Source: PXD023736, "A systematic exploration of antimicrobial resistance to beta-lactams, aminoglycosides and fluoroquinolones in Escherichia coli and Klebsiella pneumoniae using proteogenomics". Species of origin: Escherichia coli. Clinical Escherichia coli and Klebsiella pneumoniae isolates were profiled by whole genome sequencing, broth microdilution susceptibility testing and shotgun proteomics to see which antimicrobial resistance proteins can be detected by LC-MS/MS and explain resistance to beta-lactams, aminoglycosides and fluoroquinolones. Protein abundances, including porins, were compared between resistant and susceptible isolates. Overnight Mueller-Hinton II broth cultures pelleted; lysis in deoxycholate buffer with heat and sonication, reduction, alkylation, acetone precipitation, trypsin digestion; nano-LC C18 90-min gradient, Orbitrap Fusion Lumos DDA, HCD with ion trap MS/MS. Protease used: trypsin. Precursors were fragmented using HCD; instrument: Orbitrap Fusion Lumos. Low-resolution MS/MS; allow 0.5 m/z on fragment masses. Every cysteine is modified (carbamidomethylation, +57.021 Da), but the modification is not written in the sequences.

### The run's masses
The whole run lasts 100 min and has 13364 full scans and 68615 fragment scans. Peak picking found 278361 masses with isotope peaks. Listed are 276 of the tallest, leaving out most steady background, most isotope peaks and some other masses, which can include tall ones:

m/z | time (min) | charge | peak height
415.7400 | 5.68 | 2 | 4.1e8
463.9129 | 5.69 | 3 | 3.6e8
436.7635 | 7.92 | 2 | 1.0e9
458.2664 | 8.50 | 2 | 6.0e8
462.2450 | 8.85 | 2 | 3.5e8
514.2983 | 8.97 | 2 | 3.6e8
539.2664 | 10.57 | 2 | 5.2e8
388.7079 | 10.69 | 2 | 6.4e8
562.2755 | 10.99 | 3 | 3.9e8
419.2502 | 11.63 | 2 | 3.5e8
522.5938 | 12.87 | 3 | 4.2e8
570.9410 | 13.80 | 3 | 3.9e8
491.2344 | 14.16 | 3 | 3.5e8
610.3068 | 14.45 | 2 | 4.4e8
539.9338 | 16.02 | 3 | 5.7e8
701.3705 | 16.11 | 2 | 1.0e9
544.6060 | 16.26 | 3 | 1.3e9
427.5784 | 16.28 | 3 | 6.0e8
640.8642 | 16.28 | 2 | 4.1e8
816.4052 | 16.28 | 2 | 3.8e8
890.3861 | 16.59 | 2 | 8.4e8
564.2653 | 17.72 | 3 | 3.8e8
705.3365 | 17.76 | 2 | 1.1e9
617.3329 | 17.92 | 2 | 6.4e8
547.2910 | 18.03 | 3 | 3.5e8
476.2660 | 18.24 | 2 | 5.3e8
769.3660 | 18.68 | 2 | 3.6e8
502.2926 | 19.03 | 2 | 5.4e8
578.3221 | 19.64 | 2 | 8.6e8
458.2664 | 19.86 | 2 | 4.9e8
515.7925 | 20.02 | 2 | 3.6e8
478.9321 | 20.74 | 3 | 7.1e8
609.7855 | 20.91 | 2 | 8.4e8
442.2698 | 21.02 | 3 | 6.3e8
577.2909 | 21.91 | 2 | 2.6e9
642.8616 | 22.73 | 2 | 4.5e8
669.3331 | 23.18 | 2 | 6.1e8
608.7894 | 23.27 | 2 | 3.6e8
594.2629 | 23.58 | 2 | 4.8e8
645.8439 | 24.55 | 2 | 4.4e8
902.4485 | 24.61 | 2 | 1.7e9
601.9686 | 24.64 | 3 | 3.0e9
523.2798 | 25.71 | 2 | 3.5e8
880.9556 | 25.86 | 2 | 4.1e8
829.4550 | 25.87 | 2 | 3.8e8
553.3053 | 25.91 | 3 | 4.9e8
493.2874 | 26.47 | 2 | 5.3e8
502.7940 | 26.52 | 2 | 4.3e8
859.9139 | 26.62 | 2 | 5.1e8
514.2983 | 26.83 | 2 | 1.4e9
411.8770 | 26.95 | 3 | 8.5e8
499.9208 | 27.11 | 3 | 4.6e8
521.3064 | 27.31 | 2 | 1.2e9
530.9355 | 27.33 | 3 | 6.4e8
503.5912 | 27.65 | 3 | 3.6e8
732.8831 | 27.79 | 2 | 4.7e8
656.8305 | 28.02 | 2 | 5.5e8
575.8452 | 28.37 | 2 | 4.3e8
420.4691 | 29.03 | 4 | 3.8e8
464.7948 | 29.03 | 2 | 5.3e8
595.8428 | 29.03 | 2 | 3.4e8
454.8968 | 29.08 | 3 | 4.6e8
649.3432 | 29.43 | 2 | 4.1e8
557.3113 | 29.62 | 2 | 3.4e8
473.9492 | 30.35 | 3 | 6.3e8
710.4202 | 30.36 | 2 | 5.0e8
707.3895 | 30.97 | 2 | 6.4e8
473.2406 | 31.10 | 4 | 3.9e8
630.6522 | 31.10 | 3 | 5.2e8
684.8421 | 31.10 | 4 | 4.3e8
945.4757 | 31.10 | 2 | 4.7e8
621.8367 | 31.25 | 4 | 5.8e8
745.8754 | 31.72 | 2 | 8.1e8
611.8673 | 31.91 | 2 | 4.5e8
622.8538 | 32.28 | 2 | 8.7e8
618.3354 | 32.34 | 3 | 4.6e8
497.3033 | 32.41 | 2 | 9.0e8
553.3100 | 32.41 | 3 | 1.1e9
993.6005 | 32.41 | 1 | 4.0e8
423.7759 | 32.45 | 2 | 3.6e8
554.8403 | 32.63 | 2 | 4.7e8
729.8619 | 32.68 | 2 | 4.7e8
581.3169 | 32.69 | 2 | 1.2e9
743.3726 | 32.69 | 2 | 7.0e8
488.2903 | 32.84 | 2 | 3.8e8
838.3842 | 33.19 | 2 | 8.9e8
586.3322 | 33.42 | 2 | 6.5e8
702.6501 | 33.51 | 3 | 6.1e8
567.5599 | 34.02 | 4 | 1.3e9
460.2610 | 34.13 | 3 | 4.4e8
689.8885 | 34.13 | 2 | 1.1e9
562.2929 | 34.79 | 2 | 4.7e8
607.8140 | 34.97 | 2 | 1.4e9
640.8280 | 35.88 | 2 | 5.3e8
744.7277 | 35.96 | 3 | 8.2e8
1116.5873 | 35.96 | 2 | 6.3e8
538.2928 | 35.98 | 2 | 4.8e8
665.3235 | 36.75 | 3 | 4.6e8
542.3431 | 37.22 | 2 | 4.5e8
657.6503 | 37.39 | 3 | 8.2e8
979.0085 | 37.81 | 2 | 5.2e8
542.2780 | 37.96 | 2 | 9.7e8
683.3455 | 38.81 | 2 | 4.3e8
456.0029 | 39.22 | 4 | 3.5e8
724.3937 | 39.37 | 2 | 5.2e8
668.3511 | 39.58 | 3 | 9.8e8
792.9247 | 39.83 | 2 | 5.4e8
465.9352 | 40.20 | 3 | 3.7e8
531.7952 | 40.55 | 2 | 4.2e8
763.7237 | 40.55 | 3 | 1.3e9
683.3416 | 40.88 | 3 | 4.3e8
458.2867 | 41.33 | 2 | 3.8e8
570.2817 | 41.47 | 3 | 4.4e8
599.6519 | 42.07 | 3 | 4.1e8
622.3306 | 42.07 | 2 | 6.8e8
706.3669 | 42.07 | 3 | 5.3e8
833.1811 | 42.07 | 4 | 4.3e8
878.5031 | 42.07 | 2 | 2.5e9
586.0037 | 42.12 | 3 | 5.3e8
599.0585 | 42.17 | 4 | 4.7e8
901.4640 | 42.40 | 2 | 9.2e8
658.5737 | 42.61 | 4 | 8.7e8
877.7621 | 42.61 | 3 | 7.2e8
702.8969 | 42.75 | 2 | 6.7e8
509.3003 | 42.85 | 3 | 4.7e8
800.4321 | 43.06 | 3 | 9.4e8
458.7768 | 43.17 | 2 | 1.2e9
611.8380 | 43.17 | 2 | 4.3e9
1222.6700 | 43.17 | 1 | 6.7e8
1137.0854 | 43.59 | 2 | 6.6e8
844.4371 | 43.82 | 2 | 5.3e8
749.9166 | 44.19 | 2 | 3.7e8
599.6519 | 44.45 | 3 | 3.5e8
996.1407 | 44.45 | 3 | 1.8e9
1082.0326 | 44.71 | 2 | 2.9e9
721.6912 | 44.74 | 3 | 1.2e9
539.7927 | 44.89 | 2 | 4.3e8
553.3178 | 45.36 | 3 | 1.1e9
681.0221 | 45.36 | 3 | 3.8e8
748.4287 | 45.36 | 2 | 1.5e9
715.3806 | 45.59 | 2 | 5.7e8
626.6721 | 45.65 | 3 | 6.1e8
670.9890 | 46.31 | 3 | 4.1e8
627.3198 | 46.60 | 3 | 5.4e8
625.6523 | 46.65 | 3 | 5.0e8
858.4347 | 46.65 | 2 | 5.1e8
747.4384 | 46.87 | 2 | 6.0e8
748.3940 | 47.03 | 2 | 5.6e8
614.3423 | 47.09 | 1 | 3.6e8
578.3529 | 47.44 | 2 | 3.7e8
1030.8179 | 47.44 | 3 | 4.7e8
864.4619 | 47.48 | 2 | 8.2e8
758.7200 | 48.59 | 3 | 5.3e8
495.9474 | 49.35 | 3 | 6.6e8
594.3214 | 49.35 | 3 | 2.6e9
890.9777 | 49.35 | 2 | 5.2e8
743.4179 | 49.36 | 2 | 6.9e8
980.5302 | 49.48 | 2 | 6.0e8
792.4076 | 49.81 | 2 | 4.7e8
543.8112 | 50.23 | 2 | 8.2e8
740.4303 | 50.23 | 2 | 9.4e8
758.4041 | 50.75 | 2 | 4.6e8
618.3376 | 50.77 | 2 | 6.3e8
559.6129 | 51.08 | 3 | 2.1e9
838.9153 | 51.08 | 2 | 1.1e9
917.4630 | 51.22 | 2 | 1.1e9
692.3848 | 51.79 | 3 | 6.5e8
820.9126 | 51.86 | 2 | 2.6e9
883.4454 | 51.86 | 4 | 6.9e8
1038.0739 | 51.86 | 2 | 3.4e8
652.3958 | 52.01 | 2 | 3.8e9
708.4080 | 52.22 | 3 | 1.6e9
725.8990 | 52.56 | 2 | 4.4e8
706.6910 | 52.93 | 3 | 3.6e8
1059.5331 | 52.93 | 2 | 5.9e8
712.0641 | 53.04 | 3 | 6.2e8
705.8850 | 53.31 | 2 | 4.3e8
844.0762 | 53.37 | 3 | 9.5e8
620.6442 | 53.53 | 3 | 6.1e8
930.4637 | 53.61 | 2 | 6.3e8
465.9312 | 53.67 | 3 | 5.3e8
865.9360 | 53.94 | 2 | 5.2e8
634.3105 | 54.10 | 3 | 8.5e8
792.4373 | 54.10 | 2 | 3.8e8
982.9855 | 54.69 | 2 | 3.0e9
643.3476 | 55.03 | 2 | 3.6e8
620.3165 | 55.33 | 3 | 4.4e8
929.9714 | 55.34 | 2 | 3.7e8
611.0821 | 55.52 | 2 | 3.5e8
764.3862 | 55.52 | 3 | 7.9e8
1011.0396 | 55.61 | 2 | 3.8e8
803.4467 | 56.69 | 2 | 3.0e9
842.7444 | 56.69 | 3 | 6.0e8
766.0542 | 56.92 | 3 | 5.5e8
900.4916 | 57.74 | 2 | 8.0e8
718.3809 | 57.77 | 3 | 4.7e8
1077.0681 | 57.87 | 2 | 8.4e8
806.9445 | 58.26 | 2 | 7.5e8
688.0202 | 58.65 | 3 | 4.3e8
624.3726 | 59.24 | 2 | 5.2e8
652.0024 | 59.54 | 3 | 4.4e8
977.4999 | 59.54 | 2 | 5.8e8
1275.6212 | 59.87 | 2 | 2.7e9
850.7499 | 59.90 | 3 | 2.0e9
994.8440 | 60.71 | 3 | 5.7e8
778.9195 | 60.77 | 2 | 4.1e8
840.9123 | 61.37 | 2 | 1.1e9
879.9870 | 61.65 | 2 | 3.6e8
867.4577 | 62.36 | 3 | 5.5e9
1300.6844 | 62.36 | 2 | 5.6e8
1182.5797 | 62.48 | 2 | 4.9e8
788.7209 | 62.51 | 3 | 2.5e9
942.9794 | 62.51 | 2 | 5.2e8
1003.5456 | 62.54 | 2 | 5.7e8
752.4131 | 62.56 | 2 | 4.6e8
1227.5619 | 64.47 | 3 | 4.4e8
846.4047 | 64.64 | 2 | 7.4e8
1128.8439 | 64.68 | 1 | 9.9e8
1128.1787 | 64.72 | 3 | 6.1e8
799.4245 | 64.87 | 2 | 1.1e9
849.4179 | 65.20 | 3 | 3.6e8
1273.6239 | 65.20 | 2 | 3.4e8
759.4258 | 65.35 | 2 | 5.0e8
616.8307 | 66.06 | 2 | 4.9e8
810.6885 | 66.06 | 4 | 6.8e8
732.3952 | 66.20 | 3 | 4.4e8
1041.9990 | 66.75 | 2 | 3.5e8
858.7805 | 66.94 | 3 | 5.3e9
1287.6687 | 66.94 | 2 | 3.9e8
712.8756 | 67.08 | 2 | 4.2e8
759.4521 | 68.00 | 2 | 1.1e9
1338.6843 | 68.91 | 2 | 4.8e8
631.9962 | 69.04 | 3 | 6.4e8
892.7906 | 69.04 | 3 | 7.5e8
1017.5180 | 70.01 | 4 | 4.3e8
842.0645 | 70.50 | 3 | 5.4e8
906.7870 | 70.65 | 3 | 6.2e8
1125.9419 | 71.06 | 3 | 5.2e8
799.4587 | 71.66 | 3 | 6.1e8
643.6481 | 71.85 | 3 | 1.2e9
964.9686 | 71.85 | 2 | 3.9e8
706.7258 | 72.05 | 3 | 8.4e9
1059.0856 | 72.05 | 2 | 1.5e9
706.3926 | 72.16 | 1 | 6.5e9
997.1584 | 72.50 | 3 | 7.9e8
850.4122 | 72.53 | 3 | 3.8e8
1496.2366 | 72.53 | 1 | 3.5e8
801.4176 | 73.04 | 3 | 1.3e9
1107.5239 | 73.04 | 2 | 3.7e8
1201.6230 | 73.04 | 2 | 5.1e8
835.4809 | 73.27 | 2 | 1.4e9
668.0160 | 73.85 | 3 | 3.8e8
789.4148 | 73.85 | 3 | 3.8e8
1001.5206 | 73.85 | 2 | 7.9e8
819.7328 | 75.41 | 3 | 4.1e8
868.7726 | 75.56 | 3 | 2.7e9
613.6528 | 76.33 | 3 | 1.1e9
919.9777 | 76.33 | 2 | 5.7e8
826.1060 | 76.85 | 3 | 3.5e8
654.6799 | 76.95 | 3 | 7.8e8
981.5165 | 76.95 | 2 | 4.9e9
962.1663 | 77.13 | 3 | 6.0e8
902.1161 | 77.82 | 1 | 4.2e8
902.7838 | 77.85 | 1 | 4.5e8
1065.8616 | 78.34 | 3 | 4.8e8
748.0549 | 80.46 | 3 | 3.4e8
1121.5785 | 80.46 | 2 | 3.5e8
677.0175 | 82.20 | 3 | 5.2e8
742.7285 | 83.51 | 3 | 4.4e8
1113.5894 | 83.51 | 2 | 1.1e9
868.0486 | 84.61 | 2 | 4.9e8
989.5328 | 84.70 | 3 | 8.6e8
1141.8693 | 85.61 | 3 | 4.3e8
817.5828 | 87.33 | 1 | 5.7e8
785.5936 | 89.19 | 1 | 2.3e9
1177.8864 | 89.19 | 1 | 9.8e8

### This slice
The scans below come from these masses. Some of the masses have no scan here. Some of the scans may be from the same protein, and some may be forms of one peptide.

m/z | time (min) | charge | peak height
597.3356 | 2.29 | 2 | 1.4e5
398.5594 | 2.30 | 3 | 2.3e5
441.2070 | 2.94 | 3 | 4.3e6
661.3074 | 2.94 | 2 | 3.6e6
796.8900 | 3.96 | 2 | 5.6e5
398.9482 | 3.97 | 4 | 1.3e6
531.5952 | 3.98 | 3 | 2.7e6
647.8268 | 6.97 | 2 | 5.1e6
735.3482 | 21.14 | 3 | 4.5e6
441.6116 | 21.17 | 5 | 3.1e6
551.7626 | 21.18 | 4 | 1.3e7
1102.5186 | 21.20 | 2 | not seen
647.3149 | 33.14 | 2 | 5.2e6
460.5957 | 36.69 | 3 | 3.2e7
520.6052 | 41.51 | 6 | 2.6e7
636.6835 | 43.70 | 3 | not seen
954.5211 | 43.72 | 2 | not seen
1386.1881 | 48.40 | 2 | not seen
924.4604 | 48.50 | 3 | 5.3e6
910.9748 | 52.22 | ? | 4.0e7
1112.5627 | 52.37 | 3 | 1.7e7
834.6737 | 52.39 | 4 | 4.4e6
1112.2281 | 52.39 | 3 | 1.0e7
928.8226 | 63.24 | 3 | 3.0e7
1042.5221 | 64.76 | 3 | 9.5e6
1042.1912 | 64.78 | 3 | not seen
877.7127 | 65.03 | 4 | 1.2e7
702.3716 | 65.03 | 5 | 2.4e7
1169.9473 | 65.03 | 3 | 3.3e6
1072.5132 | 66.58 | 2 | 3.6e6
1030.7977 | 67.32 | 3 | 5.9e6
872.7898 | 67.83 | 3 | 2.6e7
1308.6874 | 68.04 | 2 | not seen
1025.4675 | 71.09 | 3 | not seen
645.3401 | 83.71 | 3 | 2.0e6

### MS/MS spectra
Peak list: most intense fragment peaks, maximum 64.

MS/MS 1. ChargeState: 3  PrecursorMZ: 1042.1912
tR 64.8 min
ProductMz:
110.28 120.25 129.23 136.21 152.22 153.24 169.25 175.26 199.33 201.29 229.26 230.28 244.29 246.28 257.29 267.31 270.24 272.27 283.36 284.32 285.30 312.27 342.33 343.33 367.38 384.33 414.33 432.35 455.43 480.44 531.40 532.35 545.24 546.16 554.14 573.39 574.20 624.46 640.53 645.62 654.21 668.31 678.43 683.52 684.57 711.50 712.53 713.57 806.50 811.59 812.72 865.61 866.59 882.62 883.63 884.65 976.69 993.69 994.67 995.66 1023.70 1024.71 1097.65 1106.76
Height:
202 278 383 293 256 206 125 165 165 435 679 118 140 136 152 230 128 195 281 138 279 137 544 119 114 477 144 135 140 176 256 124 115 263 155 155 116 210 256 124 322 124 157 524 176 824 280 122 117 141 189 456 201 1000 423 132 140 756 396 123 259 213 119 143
Candidates, best first:
1. RPLLCAPGKPMLLGFSDSSYQKFFHEV (confidence 90%)
Fragment annotation:
- y(23)^3, 882.62
- b(6), 711.50
- b(9), 993.69
- y(2)-H2O, 229.26
- a(6), 683.52
- y(3), 384.33
- b(8), 865.61
- b(9) iso1, 994.67
- a(1), 129.23
- Imm-Y, 136.21
- b(6) iso1, 712.53
- Imm-F, 120.25
- b(10)^2, 546.16
- y(4), 531.40
- b(5), 640.53
- Imm-H, 110.28
- b(8) iso1, 866.59
- b(4), 480.44
- y(5), 678.43
- b(9)-NH3, 976.69
- y(8), 1097.65
- y(6), 806.50
- b(3), 367.38

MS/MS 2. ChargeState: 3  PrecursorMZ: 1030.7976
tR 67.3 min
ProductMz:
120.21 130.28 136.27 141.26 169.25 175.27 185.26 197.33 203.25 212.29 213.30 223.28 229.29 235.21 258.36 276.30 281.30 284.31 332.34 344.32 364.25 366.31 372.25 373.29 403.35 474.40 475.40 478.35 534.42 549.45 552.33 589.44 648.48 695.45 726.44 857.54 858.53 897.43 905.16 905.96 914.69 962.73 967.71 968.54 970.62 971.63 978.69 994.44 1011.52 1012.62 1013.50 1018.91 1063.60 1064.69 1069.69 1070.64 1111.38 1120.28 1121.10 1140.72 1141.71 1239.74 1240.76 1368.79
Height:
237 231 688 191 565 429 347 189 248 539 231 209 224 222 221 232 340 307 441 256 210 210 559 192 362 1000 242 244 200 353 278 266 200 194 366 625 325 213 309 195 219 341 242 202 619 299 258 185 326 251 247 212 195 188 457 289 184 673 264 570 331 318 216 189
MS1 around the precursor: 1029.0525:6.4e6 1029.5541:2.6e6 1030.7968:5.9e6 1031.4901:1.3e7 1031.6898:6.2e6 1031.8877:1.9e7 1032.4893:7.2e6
Candidates, best first:
1. MGTM[Oxidation]DPTFNPVITDDSAAFSEQAVAAMEK (confidence 65%)
2. M[Oxidation]GTMDPTFNPVITDDSAAFSEQAVAAMEK (confidence 20%)
Too few site-determining ions to place the modification firmly.
Fragment annotation, taking the likeliest candidate:
- y(5), 549.45
- b(9), 1011.52
- b(17)^2, 905.16
- b(5), 552.33
- b(9) iso1, 1012.62
- y(4), 478.35
- Imm-F, 120.21
- y(2), 276.30
- b(8), 897.43
- y(6), 648.48
- y(10), 1063.60
- b(9)-NH3, 994.44

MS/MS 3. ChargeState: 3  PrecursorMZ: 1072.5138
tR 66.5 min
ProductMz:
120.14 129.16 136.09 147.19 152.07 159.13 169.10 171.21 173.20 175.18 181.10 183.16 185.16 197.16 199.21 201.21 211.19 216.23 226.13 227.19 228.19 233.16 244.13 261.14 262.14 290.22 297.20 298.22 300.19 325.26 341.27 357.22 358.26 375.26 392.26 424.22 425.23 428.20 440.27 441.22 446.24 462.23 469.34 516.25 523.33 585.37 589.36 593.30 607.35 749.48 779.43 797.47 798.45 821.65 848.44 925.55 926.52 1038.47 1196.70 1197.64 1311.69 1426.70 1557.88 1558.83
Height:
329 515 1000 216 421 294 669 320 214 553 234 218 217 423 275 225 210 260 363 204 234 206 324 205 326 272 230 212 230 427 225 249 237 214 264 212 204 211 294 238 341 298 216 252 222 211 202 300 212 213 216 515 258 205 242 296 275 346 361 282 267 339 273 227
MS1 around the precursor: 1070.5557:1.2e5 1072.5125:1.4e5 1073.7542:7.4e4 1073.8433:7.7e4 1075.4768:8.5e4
Candidates, best first: no reliable match

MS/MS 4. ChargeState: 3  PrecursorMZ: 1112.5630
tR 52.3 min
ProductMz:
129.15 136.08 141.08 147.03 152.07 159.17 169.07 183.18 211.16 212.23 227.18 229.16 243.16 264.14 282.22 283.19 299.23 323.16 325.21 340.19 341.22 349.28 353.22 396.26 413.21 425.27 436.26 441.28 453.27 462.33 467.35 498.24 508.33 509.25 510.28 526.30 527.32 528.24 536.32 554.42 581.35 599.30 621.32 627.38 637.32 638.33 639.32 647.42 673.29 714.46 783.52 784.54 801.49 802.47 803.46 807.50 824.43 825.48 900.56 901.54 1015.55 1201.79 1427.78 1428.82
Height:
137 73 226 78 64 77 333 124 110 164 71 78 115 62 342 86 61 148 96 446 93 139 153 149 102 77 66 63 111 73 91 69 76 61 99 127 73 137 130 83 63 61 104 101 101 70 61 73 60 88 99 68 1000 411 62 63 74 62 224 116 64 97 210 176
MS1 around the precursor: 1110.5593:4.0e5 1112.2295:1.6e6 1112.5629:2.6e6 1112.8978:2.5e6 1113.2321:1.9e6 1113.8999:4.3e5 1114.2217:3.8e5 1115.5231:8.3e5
Candidates, best first:
1. APLANNGSVLEQSTPNKWPEWDVPGGQLTTK isolated at M+1 (confidence 80%)
2. APLANN[Deamidated]GSVLEQSTPNKWPEWDVPGGQLTTK (confidence 5%)
Fragment annotation, taking the likeliest candidate:
- y(8), 801.49
- y(8) iso1, 802.47
- b(3), 282.22
- b(2), 169.07
- a(2), 141.08
- y(9), 900.56
- y(13), 1427.78
- y(13) iso1, 1428.82
- b(4), 353.22
- y(3), 349.28
- y(1)-H2O, 129.15
- y(9) iso1, 901.54
- b(7)-NH3, 621.32
- y(8)-H2O, 783.52
- y(11), 1201.79
- a(4), 325.21
- b(5), 467.35
- y(13)^2 or y(19)^3, 714.46
- y(1), 147.03
- Imm-W, 159.17
- y(10)^2, 508.33
- b(9), 824.43
- y(6), 647.42
- y(4), 462.33
- y(10), 1015.55
- b(6), 581.35
- b(3)-H2O, 264.14

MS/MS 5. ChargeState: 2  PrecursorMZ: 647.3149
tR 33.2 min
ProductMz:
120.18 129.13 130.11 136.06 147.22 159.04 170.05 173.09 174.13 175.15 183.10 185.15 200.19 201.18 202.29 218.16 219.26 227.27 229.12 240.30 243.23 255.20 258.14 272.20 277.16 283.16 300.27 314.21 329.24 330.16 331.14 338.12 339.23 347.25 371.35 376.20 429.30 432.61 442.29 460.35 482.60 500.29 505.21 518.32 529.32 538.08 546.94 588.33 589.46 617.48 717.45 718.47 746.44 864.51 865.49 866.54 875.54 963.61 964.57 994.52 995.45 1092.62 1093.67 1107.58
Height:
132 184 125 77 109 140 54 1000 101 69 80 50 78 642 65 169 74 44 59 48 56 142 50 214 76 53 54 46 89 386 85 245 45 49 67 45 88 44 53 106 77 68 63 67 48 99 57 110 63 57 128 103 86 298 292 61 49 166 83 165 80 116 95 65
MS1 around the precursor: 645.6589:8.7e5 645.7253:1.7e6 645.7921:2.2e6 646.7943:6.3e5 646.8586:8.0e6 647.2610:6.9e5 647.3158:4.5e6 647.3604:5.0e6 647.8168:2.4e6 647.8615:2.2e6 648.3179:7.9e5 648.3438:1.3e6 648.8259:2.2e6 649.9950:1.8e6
Candidates, best first:
1. WLEANNIDYR (confidence 70%)
Fragment annotation:
- y(2), 338.12
- a(2), 272.20
- y(8), 994.52
- b(3), 429.30
- y(8) iso1, 995.45
- Imm-Y, 136.06
- b(4), 500.29
- y(9), 1107.58
- b(2), 300.27

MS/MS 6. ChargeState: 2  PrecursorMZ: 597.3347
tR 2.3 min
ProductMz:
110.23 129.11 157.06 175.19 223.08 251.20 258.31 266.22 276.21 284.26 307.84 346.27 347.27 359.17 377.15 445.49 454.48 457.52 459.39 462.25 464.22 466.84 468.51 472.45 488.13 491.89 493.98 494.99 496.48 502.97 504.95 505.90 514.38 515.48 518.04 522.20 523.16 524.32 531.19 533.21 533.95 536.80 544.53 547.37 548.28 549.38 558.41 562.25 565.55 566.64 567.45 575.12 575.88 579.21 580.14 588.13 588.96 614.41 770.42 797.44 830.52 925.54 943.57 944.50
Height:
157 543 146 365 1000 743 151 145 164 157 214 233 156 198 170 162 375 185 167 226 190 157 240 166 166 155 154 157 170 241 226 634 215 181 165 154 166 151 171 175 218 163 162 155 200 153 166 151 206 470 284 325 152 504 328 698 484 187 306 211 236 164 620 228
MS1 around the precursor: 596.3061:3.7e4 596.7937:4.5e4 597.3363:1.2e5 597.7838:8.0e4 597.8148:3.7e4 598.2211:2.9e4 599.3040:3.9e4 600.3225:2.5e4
Candidates, best first:
1. HIITSKTEHK (confidence 98%)
Fragment annotation:
- a(2), 223.08
- b(2), 251.20
- parent-H2O^2, 588.13
- y(8), 943.57
- y(1)-H2O, 129.11
- y(7), 830.52
- b(3)-H2O, 346.27
- y(8) iso1, 944.50
- y(4), 514.38
- y(8)^2, 472.45
- y(8)-H2O, 925.54
- y(2), 284.26
- y(2)-H2O, 266.22

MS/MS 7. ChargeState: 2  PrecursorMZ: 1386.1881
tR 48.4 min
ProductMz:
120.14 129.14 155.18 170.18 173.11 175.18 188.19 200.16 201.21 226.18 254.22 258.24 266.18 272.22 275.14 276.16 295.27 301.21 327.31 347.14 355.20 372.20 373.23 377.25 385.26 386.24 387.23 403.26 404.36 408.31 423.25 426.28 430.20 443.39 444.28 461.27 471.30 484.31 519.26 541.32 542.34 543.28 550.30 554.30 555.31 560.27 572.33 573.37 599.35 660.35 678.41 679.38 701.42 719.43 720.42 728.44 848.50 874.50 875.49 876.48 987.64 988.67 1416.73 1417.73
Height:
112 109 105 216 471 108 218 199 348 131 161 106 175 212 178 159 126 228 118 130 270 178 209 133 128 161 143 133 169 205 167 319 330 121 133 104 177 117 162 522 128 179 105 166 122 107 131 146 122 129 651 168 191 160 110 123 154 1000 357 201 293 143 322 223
Candidates, best first:
1. TVATAQFFITGAFPGCDIPVHHQEK (confidence 99%)
Fragment annotation:
- y(7), 874.50
- y(5), 678.41
- y(4), 541.32
- a(2), 173.11
- y(7) iso1, 875.49
- b(2), 201.21
- y(12), 1416.73
- b(5)-H2O, 426.28
- y(8), 987.64
- b(4)-H2O, 355.20
- y(12) iso1, 1417.73
- b(3), 272.22
- b(4), 373.23
- b(7)-H2O, 701.42
- y(3), 404.36
- y(5) iso1, 679.38
- b(6)-H2O, 554.30
- y(3)-H2O, 386.24
- b(3)-H2O, 254.22
- b(7), 719.43
- b(8)-H2O, 848.50
- y(8) iso1, 988.67
- b(5), 444.28
- b(6), 572.33
- y(5)-H2O, 660.35
- y(4) iso1, 542.34
- Imm-F, 120.14
- y(1)-H2O, 129.14
- y(2)-H2O, 258.24

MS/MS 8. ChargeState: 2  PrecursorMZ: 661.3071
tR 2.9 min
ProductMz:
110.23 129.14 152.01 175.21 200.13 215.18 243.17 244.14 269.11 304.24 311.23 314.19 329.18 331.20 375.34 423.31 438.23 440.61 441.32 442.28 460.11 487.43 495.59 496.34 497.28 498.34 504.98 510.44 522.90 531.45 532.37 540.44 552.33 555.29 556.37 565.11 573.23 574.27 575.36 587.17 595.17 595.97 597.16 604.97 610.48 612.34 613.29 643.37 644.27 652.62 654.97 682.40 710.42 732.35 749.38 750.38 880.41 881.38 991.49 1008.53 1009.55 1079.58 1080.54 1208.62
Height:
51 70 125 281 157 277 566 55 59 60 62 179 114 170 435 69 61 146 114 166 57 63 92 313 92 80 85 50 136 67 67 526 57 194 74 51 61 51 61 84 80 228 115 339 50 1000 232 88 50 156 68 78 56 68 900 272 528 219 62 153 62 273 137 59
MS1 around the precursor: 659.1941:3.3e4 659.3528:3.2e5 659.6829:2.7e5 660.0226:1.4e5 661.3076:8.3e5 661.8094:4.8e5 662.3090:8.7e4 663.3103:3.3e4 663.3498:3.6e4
Candidates, best first:
1. IEAQMHGGGHER (confidence 99%)
Fragment annotation:
- y(6), 612.34
- y(7), 749.38
- b(2), 243.17
- y(8), 880.41
- y(10)^2, 540.44
- y(7)^2, 375.34
- y(11)^2, 604.97
- y(1), 175.21
- a(2), 215.18
- y(10), 1079.58
- y(6) iso1, 613.29
- y(11)-H2O^2, 595.97
- y(5) or b(5)-H2O, 555.29
- b(3), 314.19
- b(4), 442.28
- parent-H2O^2, 652.62
- y(9), 1008.53
- y(10) iso1, 1080.54
- y(3), 441.32
- y(9)^2, 504.98
- a(6), 682.40
- y(3)-H2O, 423.31
- y(7)-NH3, 732.35
- y(9) iso1, 1009.55
- y(9)-NH3, 991.49
- b(5), 573.23
- y(2), 304.24
- y(11), 1208.62
- b(6), 710.42
- Imm-H, 110.23

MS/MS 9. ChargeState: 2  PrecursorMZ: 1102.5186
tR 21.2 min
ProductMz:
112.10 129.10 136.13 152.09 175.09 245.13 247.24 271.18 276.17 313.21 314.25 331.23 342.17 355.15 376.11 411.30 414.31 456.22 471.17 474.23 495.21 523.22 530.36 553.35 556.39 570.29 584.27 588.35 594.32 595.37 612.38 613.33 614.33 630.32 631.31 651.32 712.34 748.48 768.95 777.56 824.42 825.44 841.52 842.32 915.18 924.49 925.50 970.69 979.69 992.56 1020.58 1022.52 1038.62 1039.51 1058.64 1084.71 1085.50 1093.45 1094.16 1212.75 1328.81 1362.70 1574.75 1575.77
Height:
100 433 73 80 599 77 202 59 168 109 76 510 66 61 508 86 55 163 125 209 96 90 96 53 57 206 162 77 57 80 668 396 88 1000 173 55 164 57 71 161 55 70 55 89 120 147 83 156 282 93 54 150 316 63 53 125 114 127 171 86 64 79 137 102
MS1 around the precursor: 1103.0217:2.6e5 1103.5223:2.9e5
Candidates, best first:
1. MDEFKPEDELKPDPSDRR (confidence 99%)
Fragment annotation:
- y(5), 630.32
- y(5)-H2O, 612.38
- y(1), 175.09
- y(2), 331.23
- b(3), 376.11
- y(16)^2, 979.69
- b(2), 247.24
- y(5) iso1, 631.31
- y(13)^2, 777.56
- y(16)-H2O^2 or y(8), 970.69
- b(13), 1574.75
- y(15)^2, 915.18
- y(2)-H2O, 313.21
- b(13) iso1, 1575.77
- a(4), 495.21
- b(8), 992.56
- b(4), 523.22
- y(7), 842.32
- y(10), 1212.75
- b(11), 1362.70
- y(7)-NH3, 825.44
- b(6), 748.48
- b(5), 651.32
- y(14)^2, 841.52
- y(7)-H2O, 824.42

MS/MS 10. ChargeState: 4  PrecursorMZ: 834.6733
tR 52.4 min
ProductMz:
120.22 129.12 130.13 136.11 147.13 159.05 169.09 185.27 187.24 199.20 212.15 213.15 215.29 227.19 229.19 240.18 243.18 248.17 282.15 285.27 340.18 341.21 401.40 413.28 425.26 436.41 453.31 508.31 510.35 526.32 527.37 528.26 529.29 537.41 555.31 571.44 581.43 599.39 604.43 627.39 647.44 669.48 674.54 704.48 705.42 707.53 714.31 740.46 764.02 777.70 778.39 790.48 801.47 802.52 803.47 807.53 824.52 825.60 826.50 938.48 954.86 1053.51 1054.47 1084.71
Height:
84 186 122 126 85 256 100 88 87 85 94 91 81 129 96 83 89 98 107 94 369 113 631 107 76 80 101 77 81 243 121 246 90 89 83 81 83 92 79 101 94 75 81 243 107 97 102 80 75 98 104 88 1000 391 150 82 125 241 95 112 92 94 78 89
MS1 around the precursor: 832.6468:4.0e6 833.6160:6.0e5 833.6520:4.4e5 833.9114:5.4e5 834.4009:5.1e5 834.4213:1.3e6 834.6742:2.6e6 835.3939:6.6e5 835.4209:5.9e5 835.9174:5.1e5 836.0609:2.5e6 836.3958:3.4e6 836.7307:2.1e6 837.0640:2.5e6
Candidates, best first:
1. APLANNGSVLEQSTPNKWPEWDVPGGQLTTK isolated at M+1 (confidence 50%)
2. APLANN[Deamidated]GSVLEQSTPNKWPEWDVPGGQLTTK (confidence 25%)
3. APLANNGSVLEQSTPN[Deamidated]KWPEWDVPGGQLTTK (confidence 5%)
4. APLAN[Deamidated]NGSVLEQSTPNKWPEWDVPGGQLTTK (confidence 5%)
Deamidation and a 13C precursor both add about 1 Da.
Fragment annotation, taking the likeliest candidate:
- y(8), 801.47
- y(8)^2, 401.40
- y(8) iso1, 802.52
- Imm-W, 159.05
- y(7), 704.48
- y(1)-H2O, 129.12
- b(9), 824.52
- y(7) iso1, 705.42
- b(3), 282.15
- b(2), 169.09
- y(2), 248.17
- y(6), 647.44
- b(18)^2, 954.86
- y(1), 147.13
- b(6), 581.43
- b(9)-NH3 or y(14)^2, 807.53
- b(15)^2, 740.46
- y(10)^2, 508.31

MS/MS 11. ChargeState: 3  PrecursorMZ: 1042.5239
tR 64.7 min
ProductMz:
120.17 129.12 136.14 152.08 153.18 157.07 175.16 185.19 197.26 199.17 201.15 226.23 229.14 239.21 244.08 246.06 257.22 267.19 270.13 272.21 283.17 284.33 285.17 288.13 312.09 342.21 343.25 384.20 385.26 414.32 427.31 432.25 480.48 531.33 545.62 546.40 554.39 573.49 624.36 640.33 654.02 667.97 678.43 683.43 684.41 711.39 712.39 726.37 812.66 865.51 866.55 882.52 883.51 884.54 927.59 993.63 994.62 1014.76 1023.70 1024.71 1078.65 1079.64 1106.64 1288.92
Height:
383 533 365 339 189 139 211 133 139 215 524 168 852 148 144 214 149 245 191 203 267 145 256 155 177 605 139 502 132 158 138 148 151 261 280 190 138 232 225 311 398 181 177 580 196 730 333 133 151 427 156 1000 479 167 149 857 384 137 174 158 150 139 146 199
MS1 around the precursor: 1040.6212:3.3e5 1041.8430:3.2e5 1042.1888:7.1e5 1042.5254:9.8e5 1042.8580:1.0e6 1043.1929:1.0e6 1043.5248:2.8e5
Candidates, best first:
1. RPLLCAPGKPMLLGFSDSSYQ[Deamidated]KFFHEV (confidence 40%)
2. RPLLCAPGKPMLLGFSDSSYQKFFHEV isolated at M+1 (confidence 35%)
Deamidation and a 13C precursor both add about 1 Da.
Fragment annotation, taking the likeliest candidate:
- b(9), 993.63
- y(2)-H2O, 229.14
- b(6), 711.39
- a(6), 683.43
- a(1), 129.12
- y(3), 384.20
- b(8), 865.51
- b(9) iso1, 994.62
- Imm-F, 120.17
- Imm-Y, 136.14
- b(6) iso1, 712.39
- b(5), 640.33
- y(4), 531.33
- b(12)^2, 667.97
- y(5), 678.43
- a(2), 226.23
- b(8) iso1, 866.55
- b(4), 480.48
- b(17)^2, 927.59
- b(19)^2, 1014.76
- y(3) iso1, 385.26

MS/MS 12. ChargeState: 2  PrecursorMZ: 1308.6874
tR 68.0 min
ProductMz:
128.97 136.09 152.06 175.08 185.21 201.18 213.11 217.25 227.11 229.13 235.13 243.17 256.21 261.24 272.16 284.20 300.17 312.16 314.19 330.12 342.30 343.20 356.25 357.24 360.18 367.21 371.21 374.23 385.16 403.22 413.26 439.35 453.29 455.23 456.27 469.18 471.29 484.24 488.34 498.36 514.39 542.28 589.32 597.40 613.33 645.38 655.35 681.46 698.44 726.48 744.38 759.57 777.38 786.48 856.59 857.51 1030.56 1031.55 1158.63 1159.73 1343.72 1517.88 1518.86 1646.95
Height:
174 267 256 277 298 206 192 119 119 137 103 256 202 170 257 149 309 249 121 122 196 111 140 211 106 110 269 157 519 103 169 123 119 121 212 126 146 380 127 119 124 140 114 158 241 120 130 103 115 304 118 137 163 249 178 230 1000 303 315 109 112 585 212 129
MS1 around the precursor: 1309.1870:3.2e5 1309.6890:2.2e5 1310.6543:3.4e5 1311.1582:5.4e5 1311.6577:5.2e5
Candidates, best first:
1. LAAEVLEMIEPYVKPGVSTGELDR (confidence 99%)
Fragment annotation:
- y(10), 1030.56
- y(14), 1517.88
- b(4), 385.16
- b(5), 484.24
- y(11), 1158.63
- b(7), 726.48
- y(10) iso1, 1031.55
- b(2), 185.21
- y(1), 175.08
- Imm-Y, 136.09
- y(2)-H2O, 272.16
- b(8), 857.51
- y(14) iso1, 1518.86
- a(5), 456.27
- a(4), 357.24
- b(3), 256.21
- y(7), 777.38
- b(6), 597.40
- y(14)^2, 759.57
- y(15), 1646.95
- y(4)-H2O, 514.39
- a(7), 698.44
- y(5), 589.32
- b(4)-H2O, 367.21
- y(11) iso1, 1159.73
- y(3), 403.22

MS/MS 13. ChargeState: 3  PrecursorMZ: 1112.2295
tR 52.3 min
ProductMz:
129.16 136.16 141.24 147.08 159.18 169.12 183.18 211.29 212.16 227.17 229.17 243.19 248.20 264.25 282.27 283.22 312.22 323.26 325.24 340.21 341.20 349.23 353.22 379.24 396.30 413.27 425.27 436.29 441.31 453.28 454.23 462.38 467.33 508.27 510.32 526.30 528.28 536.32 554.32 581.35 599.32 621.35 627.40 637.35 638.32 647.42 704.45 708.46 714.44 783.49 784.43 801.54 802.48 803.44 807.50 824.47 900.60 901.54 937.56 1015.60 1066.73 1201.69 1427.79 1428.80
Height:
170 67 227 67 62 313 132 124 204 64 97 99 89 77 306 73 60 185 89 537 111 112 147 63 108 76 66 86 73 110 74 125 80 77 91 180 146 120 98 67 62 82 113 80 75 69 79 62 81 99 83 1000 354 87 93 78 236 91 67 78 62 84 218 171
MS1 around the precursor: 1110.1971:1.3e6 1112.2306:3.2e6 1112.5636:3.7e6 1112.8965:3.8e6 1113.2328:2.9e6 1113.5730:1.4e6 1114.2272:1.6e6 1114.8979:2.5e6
Candidates, best first:
1. APLANNGSVLEQSTPNKWPEWDVPGGQLTTK (confidence 99%)
Fragment annotation:
- y(8), 801.54
- y(8) iso1, 802.48
- b(2), 169.12
- b(3), 282.27
- y(9), 900.60
- a(2), 141.24
- y(13), 1427.79
- y(13) iso1, 1428.80
- y(1)-H2O, 129.16
- b(4), 353.22
- y(4), 462.38
- y(3), 349.23
- y(8)-H2O, 783.49
- b(9)-NH3 or y(14)^2, 807.50
- y(9) iso1, 901.54
- y(2), 248.20
- y(11), 1201.69
- b(7)-NH3, 621.35
- y(13)^2 or y(19)^3, 714.44
- b(5), 467.33
- y(7), 704.45
- y(10), 1015.60
- b(9), 824.47
- y(10)^2, 508.27
- b(3)-H2O, 264.25
- y(6), 647.42
- b(10), 937.56
- b(6), 581.35
- y(1), 147.08
- Imm-W, 159.18
- b(11), 1066.73

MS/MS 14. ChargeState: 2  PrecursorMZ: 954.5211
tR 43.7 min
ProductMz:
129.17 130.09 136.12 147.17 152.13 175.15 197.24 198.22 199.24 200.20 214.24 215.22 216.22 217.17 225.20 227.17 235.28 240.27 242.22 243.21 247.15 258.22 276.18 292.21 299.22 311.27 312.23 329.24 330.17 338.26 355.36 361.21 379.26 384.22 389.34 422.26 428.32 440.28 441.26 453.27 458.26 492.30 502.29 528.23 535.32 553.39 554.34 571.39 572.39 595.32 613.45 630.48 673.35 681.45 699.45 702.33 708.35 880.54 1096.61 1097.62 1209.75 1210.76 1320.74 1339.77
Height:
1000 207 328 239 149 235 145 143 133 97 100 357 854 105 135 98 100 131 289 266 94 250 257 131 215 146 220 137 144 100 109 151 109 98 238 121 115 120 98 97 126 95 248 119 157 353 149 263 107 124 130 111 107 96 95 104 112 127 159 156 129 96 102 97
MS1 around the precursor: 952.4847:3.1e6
Candidates, best first:
1. ELSKLQLTDSYQLLEK (confidence 99%)
Fragment annotation:
- y(1)-H2O, 129.17
- a(2), 215.22
- b(5)-H2O, 553.39
- Imm-Y, 136.12
- b(2), 243.21
- b(5), 571.39
- y(2), 276.18
- y(2)-H2O, 258.22
- y(4), 502.29
- y(1), 147.17
- y(3), 389.34
- b(3)-H2O, 312.23
- y(9), 1096.61
- b(3), 330.17
- b(2)-H2O, 225.20
- y(10), 1209.75
- y(7), 880.54
- b(4), 458.26
- b(4)-H2O, 440.28
- y(5), 630.48
- b(5) iso1, 572.39
- y(11)-NH3, 1320.74
- b(6)-H2O, 681.45
- y(10) iso1, 1210.76
- b(6), 699.45

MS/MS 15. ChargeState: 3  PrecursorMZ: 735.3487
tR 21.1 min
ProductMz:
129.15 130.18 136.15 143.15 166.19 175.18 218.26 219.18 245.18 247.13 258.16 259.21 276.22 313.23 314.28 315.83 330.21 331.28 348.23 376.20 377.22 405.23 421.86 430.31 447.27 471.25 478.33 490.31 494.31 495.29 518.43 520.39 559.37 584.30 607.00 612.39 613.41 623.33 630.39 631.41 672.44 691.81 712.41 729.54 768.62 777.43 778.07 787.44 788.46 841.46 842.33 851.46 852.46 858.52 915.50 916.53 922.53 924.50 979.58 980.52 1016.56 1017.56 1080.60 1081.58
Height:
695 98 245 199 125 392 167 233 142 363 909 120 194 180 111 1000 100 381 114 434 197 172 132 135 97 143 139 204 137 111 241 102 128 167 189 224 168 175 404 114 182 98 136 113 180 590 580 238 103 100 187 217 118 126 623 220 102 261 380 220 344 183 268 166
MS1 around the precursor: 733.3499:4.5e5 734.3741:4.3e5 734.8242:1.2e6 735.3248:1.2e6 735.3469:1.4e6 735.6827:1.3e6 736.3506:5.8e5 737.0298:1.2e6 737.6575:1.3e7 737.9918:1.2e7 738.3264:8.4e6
Same neutral mass as scan 9, in a different charge state and at about the same time. Recurring here: scan 9's b(3), y(1), y(2), y(5), y(7), y(13)^2, y(14)^2 and y(16)^2.
Candidates, best first:
1. MDEFKPEDELKPDPSDRR (confidence 99%)
Fragment annotation:
- y(5)^2, 315.83
- y(13)^2, 777.43
- b(3), 376.20
- y(5), 630.39
- y(1), 175.18
- y(2), 331.28
- y(16)^2, 979.58
- b(2), 247.13
- a(2), 219.18
- y(5)-H2O, 612.39
- y(10)^2, 607.00
- y(7), 842.33
- y(13)-H2O^2, 768.62
- y(2)-H2O, 313.23
- a(5), 623.33
- y(10)^3, 405.23
- y(7)^2, 421.86
- y(2)^2, 166.19
- a(3), 348.23
- y(5) iso1, 631.41
- y(14)^2, 841.46

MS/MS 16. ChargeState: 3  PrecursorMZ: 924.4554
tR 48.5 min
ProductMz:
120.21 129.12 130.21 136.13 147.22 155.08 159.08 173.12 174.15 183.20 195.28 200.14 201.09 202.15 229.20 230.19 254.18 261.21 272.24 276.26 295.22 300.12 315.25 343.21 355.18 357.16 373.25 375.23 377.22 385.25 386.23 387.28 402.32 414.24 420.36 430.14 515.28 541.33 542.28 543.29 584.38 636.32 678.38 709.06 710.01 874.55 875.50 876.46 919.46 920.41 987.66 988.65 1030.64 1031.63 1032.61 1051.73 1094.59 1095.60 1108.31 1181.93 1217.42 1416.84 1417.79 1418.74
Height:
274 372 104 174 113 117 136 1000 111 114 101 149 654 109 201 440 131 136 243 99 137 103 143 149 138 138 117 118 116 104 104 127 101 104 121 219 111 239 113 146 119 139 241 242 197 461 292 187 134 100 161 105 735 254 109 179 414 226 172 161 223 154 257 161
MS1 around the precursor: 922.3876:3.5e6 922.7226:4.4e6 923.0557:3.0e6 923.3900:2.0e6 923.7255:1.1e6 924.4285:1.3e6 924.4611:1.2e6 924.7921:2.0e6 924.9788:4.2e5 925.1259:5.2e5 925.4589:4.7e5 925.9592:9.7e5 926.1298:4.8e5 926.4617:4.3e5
The same neutral mass as scan 7, at another charge and at about the same time. Recurring here: that scan's b(2), b(3), b(4), y(4), y(5), y(7), y(8) and y(12).
Candidates, best first:
1. TVATAQFFITGAFPGCDIPVHHQEK (confidence 90%)
Fragment annotation:
- a(2), 173.12
- b(2), 201.09
- y(7), 874.55
- y(1)-H2O, 129.12
- y(7) iso1, 875.50
- Imm-F, 120.21
- b(3), 272.24
- y(12)^2, 709.06
- y(5), 678.38
- y(4), 541.33
- y(8), 987.66
- y(12), 1416.84
- y(17)^3, 636.32
- b(4)-H2O, 355.18
- b(3)-H2O, 254.18
- y(3)-NH3, 387.28
- b(4), 373.25
- b(2)-H2O, 183.20
- y(4) iso1, 542.28
- y(1), 147.22
- y(8) iso1, 988.65
- y(3)-H2O, 386.23
- y(2), 276.26

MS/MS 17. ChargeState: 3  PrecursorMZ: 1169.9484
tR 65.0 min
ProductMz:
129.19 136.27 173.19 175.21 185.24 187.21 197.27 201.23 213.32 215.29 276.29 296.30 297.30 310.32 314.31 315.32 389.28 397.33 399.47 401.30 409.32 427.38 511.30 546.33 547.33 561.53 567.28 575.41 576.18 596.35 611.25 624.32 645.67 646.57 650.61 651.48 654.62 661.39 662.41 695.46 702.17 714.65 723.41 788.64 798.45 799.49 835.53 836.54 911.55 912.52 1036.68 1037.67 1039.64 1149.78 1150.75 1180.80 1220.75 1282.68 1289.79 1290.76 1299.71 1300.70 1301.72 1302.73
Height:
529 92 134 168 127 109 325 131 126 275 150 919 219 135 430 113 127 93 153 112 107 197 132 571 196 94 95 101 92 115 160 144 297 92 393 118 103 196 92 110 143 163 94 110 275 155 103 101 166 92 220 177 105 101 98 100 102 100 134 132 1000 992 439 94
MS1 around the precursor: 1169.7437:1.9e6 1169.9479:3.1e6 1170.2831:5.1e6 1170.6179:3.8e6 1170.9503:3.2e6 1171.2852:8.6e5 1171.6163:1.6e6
Candidates, best first:
1. ITVLVGHDSNIASLLTALDFKPYQLHDQNER (confidence 99%)
Fragment annotation:
- y(10), 1299.71
- y(10) iso1, 1300.70
- b(3)-H2O, 296.30
- y(4), 546.33
- b(3), 314.31
- y(10)^2, 650.61
- b(2)-H2O, 197.27
- b(2), 215.29
- y(6), 798.45
- b(10), 1036.68
- b(4), 427.38
- y(5), 661.39
- y(4) iso1, 547.33
- b(10) iso1, 1037.67
- y(1), 175.21
- y(7), 911.55
- y(11)^2, 714.65
- y(6) iso1, 799.49
- b(13)-H2O, 1289.79
- y(3)-NH3, 401.30
- a(2), 187.21
- b(4)-H2O, 409.32
- y(8), 1039.64
- b(13)^2, 654.62
- b(8), 835.53
- b(12), 1220.75
- b(11)^2, 575.41
- b(11), 1149.78
- y(10)-NH3, 1282.68
- y(7) iso1, 912.52
- y(5) iso1, 662.41
- Imm-Y, 136.27

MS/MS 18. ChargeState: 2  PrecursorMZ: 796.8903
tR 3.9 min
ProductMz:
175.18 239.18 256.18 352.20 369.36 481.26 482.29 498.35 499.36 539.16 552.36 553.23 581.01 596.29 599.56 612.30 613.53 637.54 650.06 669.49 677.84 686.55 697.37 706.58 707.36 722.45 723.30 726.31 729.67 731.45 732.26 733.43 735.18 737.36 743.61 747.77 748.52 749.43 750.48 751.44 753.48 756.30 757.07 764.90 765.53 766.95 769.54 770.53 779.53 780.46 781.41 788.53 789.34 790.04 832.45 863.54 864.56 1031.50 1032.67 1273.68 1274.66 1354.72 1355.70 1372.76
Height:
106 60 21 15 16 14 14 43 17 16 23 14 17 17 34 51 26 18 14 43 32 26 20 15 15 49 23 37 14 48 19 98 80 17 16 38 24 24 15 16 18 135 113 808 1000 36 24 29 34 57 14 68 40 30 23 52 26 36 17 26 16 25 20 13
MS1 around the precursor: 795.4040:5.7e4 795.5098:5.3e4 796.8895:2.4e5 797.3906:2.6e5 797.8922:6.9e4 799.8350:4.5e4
Relative to scan 8, this peptide measures about 271.17 Da heavier. Recurring here: that scan's y(1), y(6) and y(7).
Candidates, best first:
1. VRIEAQM[Oxidation]HGGGHER (confidence 90%)
Fragment annotation:
- y(1), 175.18
- b(2)-NH3, 239.18
- y(6), 612.30
- y(7)-H2O, 731.45
- y(7), 749.43
- b(5)-NH3, 552.36
- b(2), 256.18
- b(6), 697.37
- y(7) iso1, 750.48

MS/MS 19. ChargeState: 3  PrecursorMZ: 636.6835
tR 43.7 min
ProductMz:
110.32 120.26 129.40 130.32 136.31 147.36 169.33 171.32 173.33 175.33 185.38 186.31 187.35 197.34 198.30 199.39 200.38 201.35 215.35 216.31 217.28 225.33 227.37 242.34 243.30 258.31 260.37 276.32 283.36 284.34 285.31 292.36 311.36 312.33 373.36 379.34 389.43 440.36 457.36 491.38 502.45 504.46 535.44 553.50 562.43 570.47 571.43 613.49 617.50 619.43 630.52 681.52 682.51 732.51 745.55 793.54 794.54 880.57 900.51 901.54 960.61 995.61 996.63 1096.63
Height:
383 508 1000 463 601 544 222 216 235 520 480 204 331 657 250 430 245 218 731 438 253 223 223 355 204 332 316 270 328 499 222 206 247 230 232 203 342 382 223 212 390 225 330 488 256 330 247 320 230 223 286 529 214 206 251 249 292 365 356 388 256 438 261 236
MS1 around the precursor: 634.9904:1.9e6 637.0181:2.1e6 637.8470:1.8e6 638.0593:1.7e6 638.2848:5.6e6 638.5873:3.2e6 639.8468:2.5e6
The same neutral mass as scan 14, at another charge and at about the same time. Recurring here: that scan's y(1), y(2), y(3), y(4), y(5), y(7) and y(9).
Candidates, best first:
1. ELSKLQLTDSYQLLEK (confidence 99%)
Fragment annotation:
- Imm-Y, 136.31
- y(1), 147.36
- b(6)-H2O, 681.52
- y(8), 995.61
- y(4), 502.45
- b(4)-H2O, 440.36
- y(7), 880.57
- y(3), 389.43
- b(7)-H2O, 794.54
- y(5), 630.52
- y(2), 276.32
- y(8) iso1, 996.63
- y(6), 793.54
- y(9), 1096.63
- b(8)^2, 457.36

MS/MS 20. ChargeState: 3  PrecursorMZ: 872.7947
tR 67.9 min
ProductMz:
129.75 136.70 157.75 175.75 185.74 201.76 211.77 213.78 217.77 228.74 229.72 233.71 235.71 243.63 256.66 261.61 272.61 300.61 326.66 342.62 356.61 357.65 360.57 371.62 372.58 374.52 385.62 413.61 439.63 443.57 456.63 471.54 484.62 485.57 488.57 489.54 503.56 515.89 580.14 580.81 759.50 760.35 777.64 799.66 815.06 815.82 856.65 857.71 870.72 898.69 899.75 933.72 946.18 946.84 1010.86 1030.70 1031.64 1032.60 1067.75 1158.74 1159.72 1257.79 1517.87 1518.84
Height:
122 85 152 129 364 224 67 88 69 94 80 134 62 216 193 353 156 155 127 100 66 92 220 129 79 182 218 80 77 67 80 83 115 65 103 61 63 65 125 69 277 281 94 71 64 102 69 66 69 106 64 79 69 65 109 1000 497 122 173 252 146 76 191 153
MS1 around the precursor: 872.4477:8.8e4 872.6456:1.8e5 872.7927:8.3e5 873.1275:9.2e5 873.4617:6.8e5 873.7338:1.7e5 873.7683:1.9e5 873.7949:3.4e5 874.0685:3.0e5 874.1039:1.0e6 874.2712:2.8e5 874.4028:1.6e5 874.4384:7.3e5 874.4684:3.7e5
Same neutral mass as scan 12, at another charge and at about the same time. The peaks in common include that scan's b(5), y(7), y(10), y(11) and y(14).
Candidates, best first:
1. LAAEVLEMIEPYVKPGVSTGELDR (confidence 99%)
Fragment annotation:
- y(10), 1030.70
- y(10) iso1, 1031.64
- y(14)^2 or y(7)-H2O, 759.50
- y(11), 1158.74
- y(14), 1517.87
- y(14) iso1, 1518.84
- y(11) iso1, 1159.72
- y(11)^2, 580.14
- b(5), 484.62
- y(18)^2, 1010.86
- y(7), 777.64
- y(9), 933.72
- y(12), 1257.79
- y(17)^2, 946.18
- y(10)^2, 515.89
- y(15)-H2O^2, 815.06

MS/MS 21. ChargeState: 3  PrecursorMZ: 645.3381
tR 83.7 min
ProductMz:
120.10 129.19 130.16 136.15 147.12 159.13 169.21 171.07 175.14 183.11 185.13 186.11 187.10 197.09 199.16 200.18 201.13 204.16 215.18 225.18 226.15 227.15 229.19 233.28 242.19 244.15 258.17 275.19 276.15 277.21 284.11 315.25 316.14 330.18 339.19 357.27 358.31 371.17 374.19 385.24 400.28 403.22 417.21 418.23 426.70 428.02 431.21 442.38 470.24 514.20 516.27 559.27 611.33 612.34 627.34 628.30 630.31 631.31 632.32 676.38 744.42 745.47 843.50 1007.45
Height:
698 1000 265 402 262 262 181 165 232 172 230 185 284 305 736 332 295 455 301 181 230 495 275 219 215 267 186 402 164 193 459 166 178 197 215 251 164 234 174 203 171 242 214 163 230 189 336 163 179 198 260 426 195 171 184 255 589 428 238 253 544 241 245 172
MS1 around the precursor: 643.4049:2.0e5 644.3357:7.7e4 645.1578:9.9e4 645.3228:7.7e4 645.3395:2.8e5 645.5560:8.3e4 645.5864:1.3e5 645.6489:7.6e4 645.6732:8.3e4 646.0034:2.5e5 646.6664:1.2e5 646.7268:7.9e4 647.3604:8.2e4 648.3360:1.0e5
Candidates, best first:
1. ITDAASAAALM[Oxidation]TEMPAIIK (confidence 55%)
2. ITDAASAAALMTEM[Oxidation]PAIIK (confidence 35%)
Too few site-determining ions to place the modification firmly.
Fragment annotation, taking the likeliest candidate:
- y(1)-H2O, 129.19
- b(7), 630.31
- b(6), 559.27
- b(2)-H2O, 197.09
- b(2), 215.18
- a(2) or y(3)^2, 187.10
- y(1), 147.12
- y(2)-H2O, 242.19
- b(3), 330.18

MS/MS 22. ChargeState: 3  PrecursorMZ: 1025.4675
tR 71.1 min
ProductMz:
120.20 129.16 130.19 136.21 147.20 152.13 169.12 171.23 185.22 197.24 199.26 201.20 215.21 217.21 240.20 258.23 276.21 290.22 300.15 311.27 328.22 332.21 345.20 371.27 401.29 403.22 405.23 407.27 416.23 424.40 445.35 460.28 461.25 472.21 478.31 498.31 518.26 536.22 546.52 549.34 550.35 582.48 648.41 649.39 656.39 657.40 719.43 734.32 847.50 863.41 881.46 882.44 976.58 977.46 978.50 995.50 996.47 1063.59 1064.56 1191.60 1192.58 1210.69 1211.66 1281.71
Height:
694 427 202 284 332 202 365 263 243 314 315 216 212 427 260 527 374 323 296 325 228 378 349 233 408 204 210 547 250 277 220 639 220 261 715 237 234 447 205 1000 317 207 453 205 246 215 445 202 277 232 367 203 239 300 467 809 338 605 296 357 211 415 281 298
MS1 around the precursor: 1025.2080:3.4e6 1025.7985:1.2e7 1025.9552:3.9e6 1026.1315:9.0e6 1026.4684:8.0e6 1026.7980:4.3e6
Candidates, best first:
1. MGTMDPTFNPVITDDSAAFSEQAVAAMEK (confidence 99%)
Fragment annotation:
- y(5), 549.34
- b(9), 995.50
- y(4), 478.31
- Imm-F, 120.20
- y(10), 1063.59
- y(3), 407.27
- y(6), 648.41
- b(5), 536.22
- y(7), 719.43
- y(1)-H2O, 129.16
- y(11), 1210.69
- y(2), 276.21
- b(8), 881.46
- b(11), 1191.60
- b(9) iso1, 996.47
- y(1), 147.20
- b(3), 290.22
- y(5) iso1, 550.35
- b(9)-H2O, 977.46
- y(12), 1281.71
- y(11) iso1, 1211.66
- y(8), 847.50
- y(8)^2, 424.40
- b(2)-H2O, 171.23
- y(9), 976.58
- b(9)^2, 498.31
- b(5)-H2O, 518.26
- b(8)-H2O, 863.41
- b(11) iso1, 1192.58
- y(6) iso1, 649.39
- b(4)-H2O, 403.22
- b(8) iso1, 882.44
- b(7), 734.32

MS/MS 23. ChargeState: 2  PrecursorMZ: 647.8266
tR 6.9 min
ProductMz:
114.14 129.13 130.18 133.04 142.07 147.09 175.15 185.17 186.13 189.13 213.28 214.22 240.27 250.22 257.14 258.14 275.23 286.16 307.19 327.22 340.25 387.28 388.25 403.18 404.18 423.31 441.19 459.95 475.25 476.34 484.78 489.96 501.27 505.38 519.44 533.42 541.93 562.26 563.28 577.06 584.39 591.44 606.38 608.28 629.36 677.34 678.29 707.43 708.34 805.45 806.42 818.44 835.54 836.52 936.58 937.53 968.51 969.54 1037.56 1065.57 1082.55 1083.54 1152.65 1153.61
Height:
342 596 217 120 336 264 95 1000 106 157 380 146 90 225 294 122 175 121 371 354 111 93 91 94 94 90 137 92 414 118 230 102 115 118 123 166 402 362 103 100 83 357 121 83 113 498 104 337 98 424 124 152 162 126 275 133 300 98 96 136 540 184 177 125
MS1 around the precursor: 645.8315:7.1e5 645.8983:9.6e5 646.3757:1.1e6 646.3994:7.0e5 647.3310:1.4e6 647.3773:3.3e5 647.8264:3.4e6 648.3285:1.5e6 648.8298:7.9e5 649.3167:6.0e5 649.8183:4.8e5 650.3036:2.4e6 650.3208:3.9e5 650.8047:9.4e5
Candidates, best first:
1. IVNYKDSPACK (confidence 99%)
Fragment annotation:
- a(2), 185.17
- y(1)-H2O, 129.13
- y(9), 1082.55
- y(6), 677.34
- y(7), 805.45
- y(4), 475.25
- y(9)^2, 541.93
- b(2), 213.28
- y(2), 307.19
- y(5), 562.26
- y(10)^2, 591.44
- b(3), 327.22
- y(8), 968.51
- y(1), 147.09
- y(8)^2, 484.78
- y(9) iso1, 1083.54
- y(7) iso1, 806.42
- y(4) iso1, 476.34
- y(6) iso1, 678.29
- y(5) iso1, 563.28
- y(8) iso1, 969.54

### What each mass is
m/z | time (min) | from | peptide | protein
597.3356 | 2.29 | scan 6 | HIITSKTEHK | iscS
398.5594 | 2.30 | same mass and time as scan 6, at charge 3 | HIITSKTEHK | iscS
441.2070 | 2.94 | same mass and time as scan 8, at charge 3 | IEAQMHGGGHER | iscS
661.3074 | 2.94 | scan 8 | IEAQMHGGGHER | iscS
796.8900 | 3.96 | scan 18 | VRIEAQM[Oxidation]HGGGHER | iscS
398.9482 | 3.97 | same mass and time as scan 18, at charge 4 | VRIEAQM[Oxidation]HGGGHER | iscS
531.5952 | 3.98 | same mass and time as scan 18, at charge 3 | VRIEAQM[Oxidation]HGGGHER | iscS
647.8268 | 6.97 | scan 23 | IVNYKDSPACK | agp
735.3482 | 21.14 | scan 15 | MDEFKPEDELKPDPSDRR | damX
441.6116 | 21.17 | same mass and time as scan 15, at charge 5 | MDEFKPEDELKPDPSDRR | damX
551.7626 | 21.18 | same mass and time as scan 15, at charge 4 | MDEFKPEDELKPDPSDRR | damX
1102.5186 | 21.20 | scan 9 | MDEFKPEDELKPDPSDRR | damX
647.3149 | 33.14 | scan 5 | WLEANNIDYR (uncertain) | ArsC family reductase (A0AAN1E2J3), if the peptide is right
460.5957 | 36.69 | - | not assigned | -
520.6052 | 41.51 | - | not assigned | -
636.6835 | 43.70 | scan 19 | ELSKLQLTDSYQLLEK | agp
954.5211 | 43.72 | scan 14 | ELSKLQLTDSYQLLEK | agp
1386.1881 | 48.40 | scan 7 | TVATAQFFITGAFPGCDIPVHHQEK | agp
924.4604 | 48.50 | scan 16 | TVATAQFFITGAFPGCDIPVHHQEK | agp
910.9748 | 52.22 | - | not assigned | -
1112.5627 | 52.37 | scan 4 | APLANNGSVLEQSTPNKWPEWDVPGGQLTTK isolated at M+1 (modification uncertain) | agp
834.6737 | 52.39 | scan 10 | APLANNGSVLEQSTPNKWPEWDVPGGQLTTK isolated at M+1 (uncertain) | agp
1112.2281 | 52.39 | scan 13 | APLANNGSVLEQSTPNKWPEWDVPGGQLTTK | agp
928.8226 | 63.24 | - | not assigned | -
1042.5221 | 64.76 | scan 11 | RPLLCAPGKPMLLGFSDSSYQ[Deamidated]KFFHEV (only a guess) | ArsC family reductase (A0AAN1E2J3), if the peptide is right
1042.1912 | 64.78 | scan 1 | RPLLCAPGKPMLLGFSDSSYQKFFHEV | ArsC family reductase (A0AAN1E2J3)
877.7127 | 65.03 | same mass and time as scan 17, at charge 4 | ITVLVGHDSNIASLLTALDFKPYQLHDQNER | agp
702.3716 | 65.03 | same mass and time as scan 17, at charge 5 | ITVLVGHDSNIASLLTALDFKPYQLHDQNER | agp
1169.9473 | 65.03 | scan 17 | ITVLVGHDSNIASLLTALDFKPYQLHDQNER | agp
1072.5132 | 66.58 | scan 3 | not assigned | -
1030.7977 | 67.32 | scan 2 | MGTM[Oxidation]DPTFNPVITDDSAAFSEQAVAAMEK (site uncertain) | agp
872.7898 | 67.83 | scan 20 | LAAEVLEMIEPYVKPGVSTGELDR | map
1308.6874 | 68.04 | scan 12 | LAAEVLEMIEPYVKPGVSTGELDR | map
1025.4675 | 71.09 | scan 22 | MGTMDPTFNPVITDDSAAFSEQAVAAMEK | agp
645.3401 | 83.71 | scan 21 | ITDAASAAALM[Oxidation]TEMPAIIK (site uncertain) | ArsC family reductase (A0AAN1E2J3)

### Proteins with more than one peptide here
- Scans 1 and 21: 2 peptides of ArsC family reductase (AU473_09645, A0AAN1E2J3). These scans cover residues 73-118 of its 118 residues. Scans 5 and 11 may belong here too.
- Scans 2, 4, 7, 10, 13, 14, 16, 17, 19, 22 and 23: 6 peptides of Glucose-1-phosphatase (agp, P19926). These scans cover residues 44-74, 117-197 and 305-335 of its 413 residues.
- Scans 6, 8 and 18: 3 peptides of Cysteine desulfurase IscS (iscS, P0A6B9). These scans cover residues 96-105 and 224-237 of its 404 residues.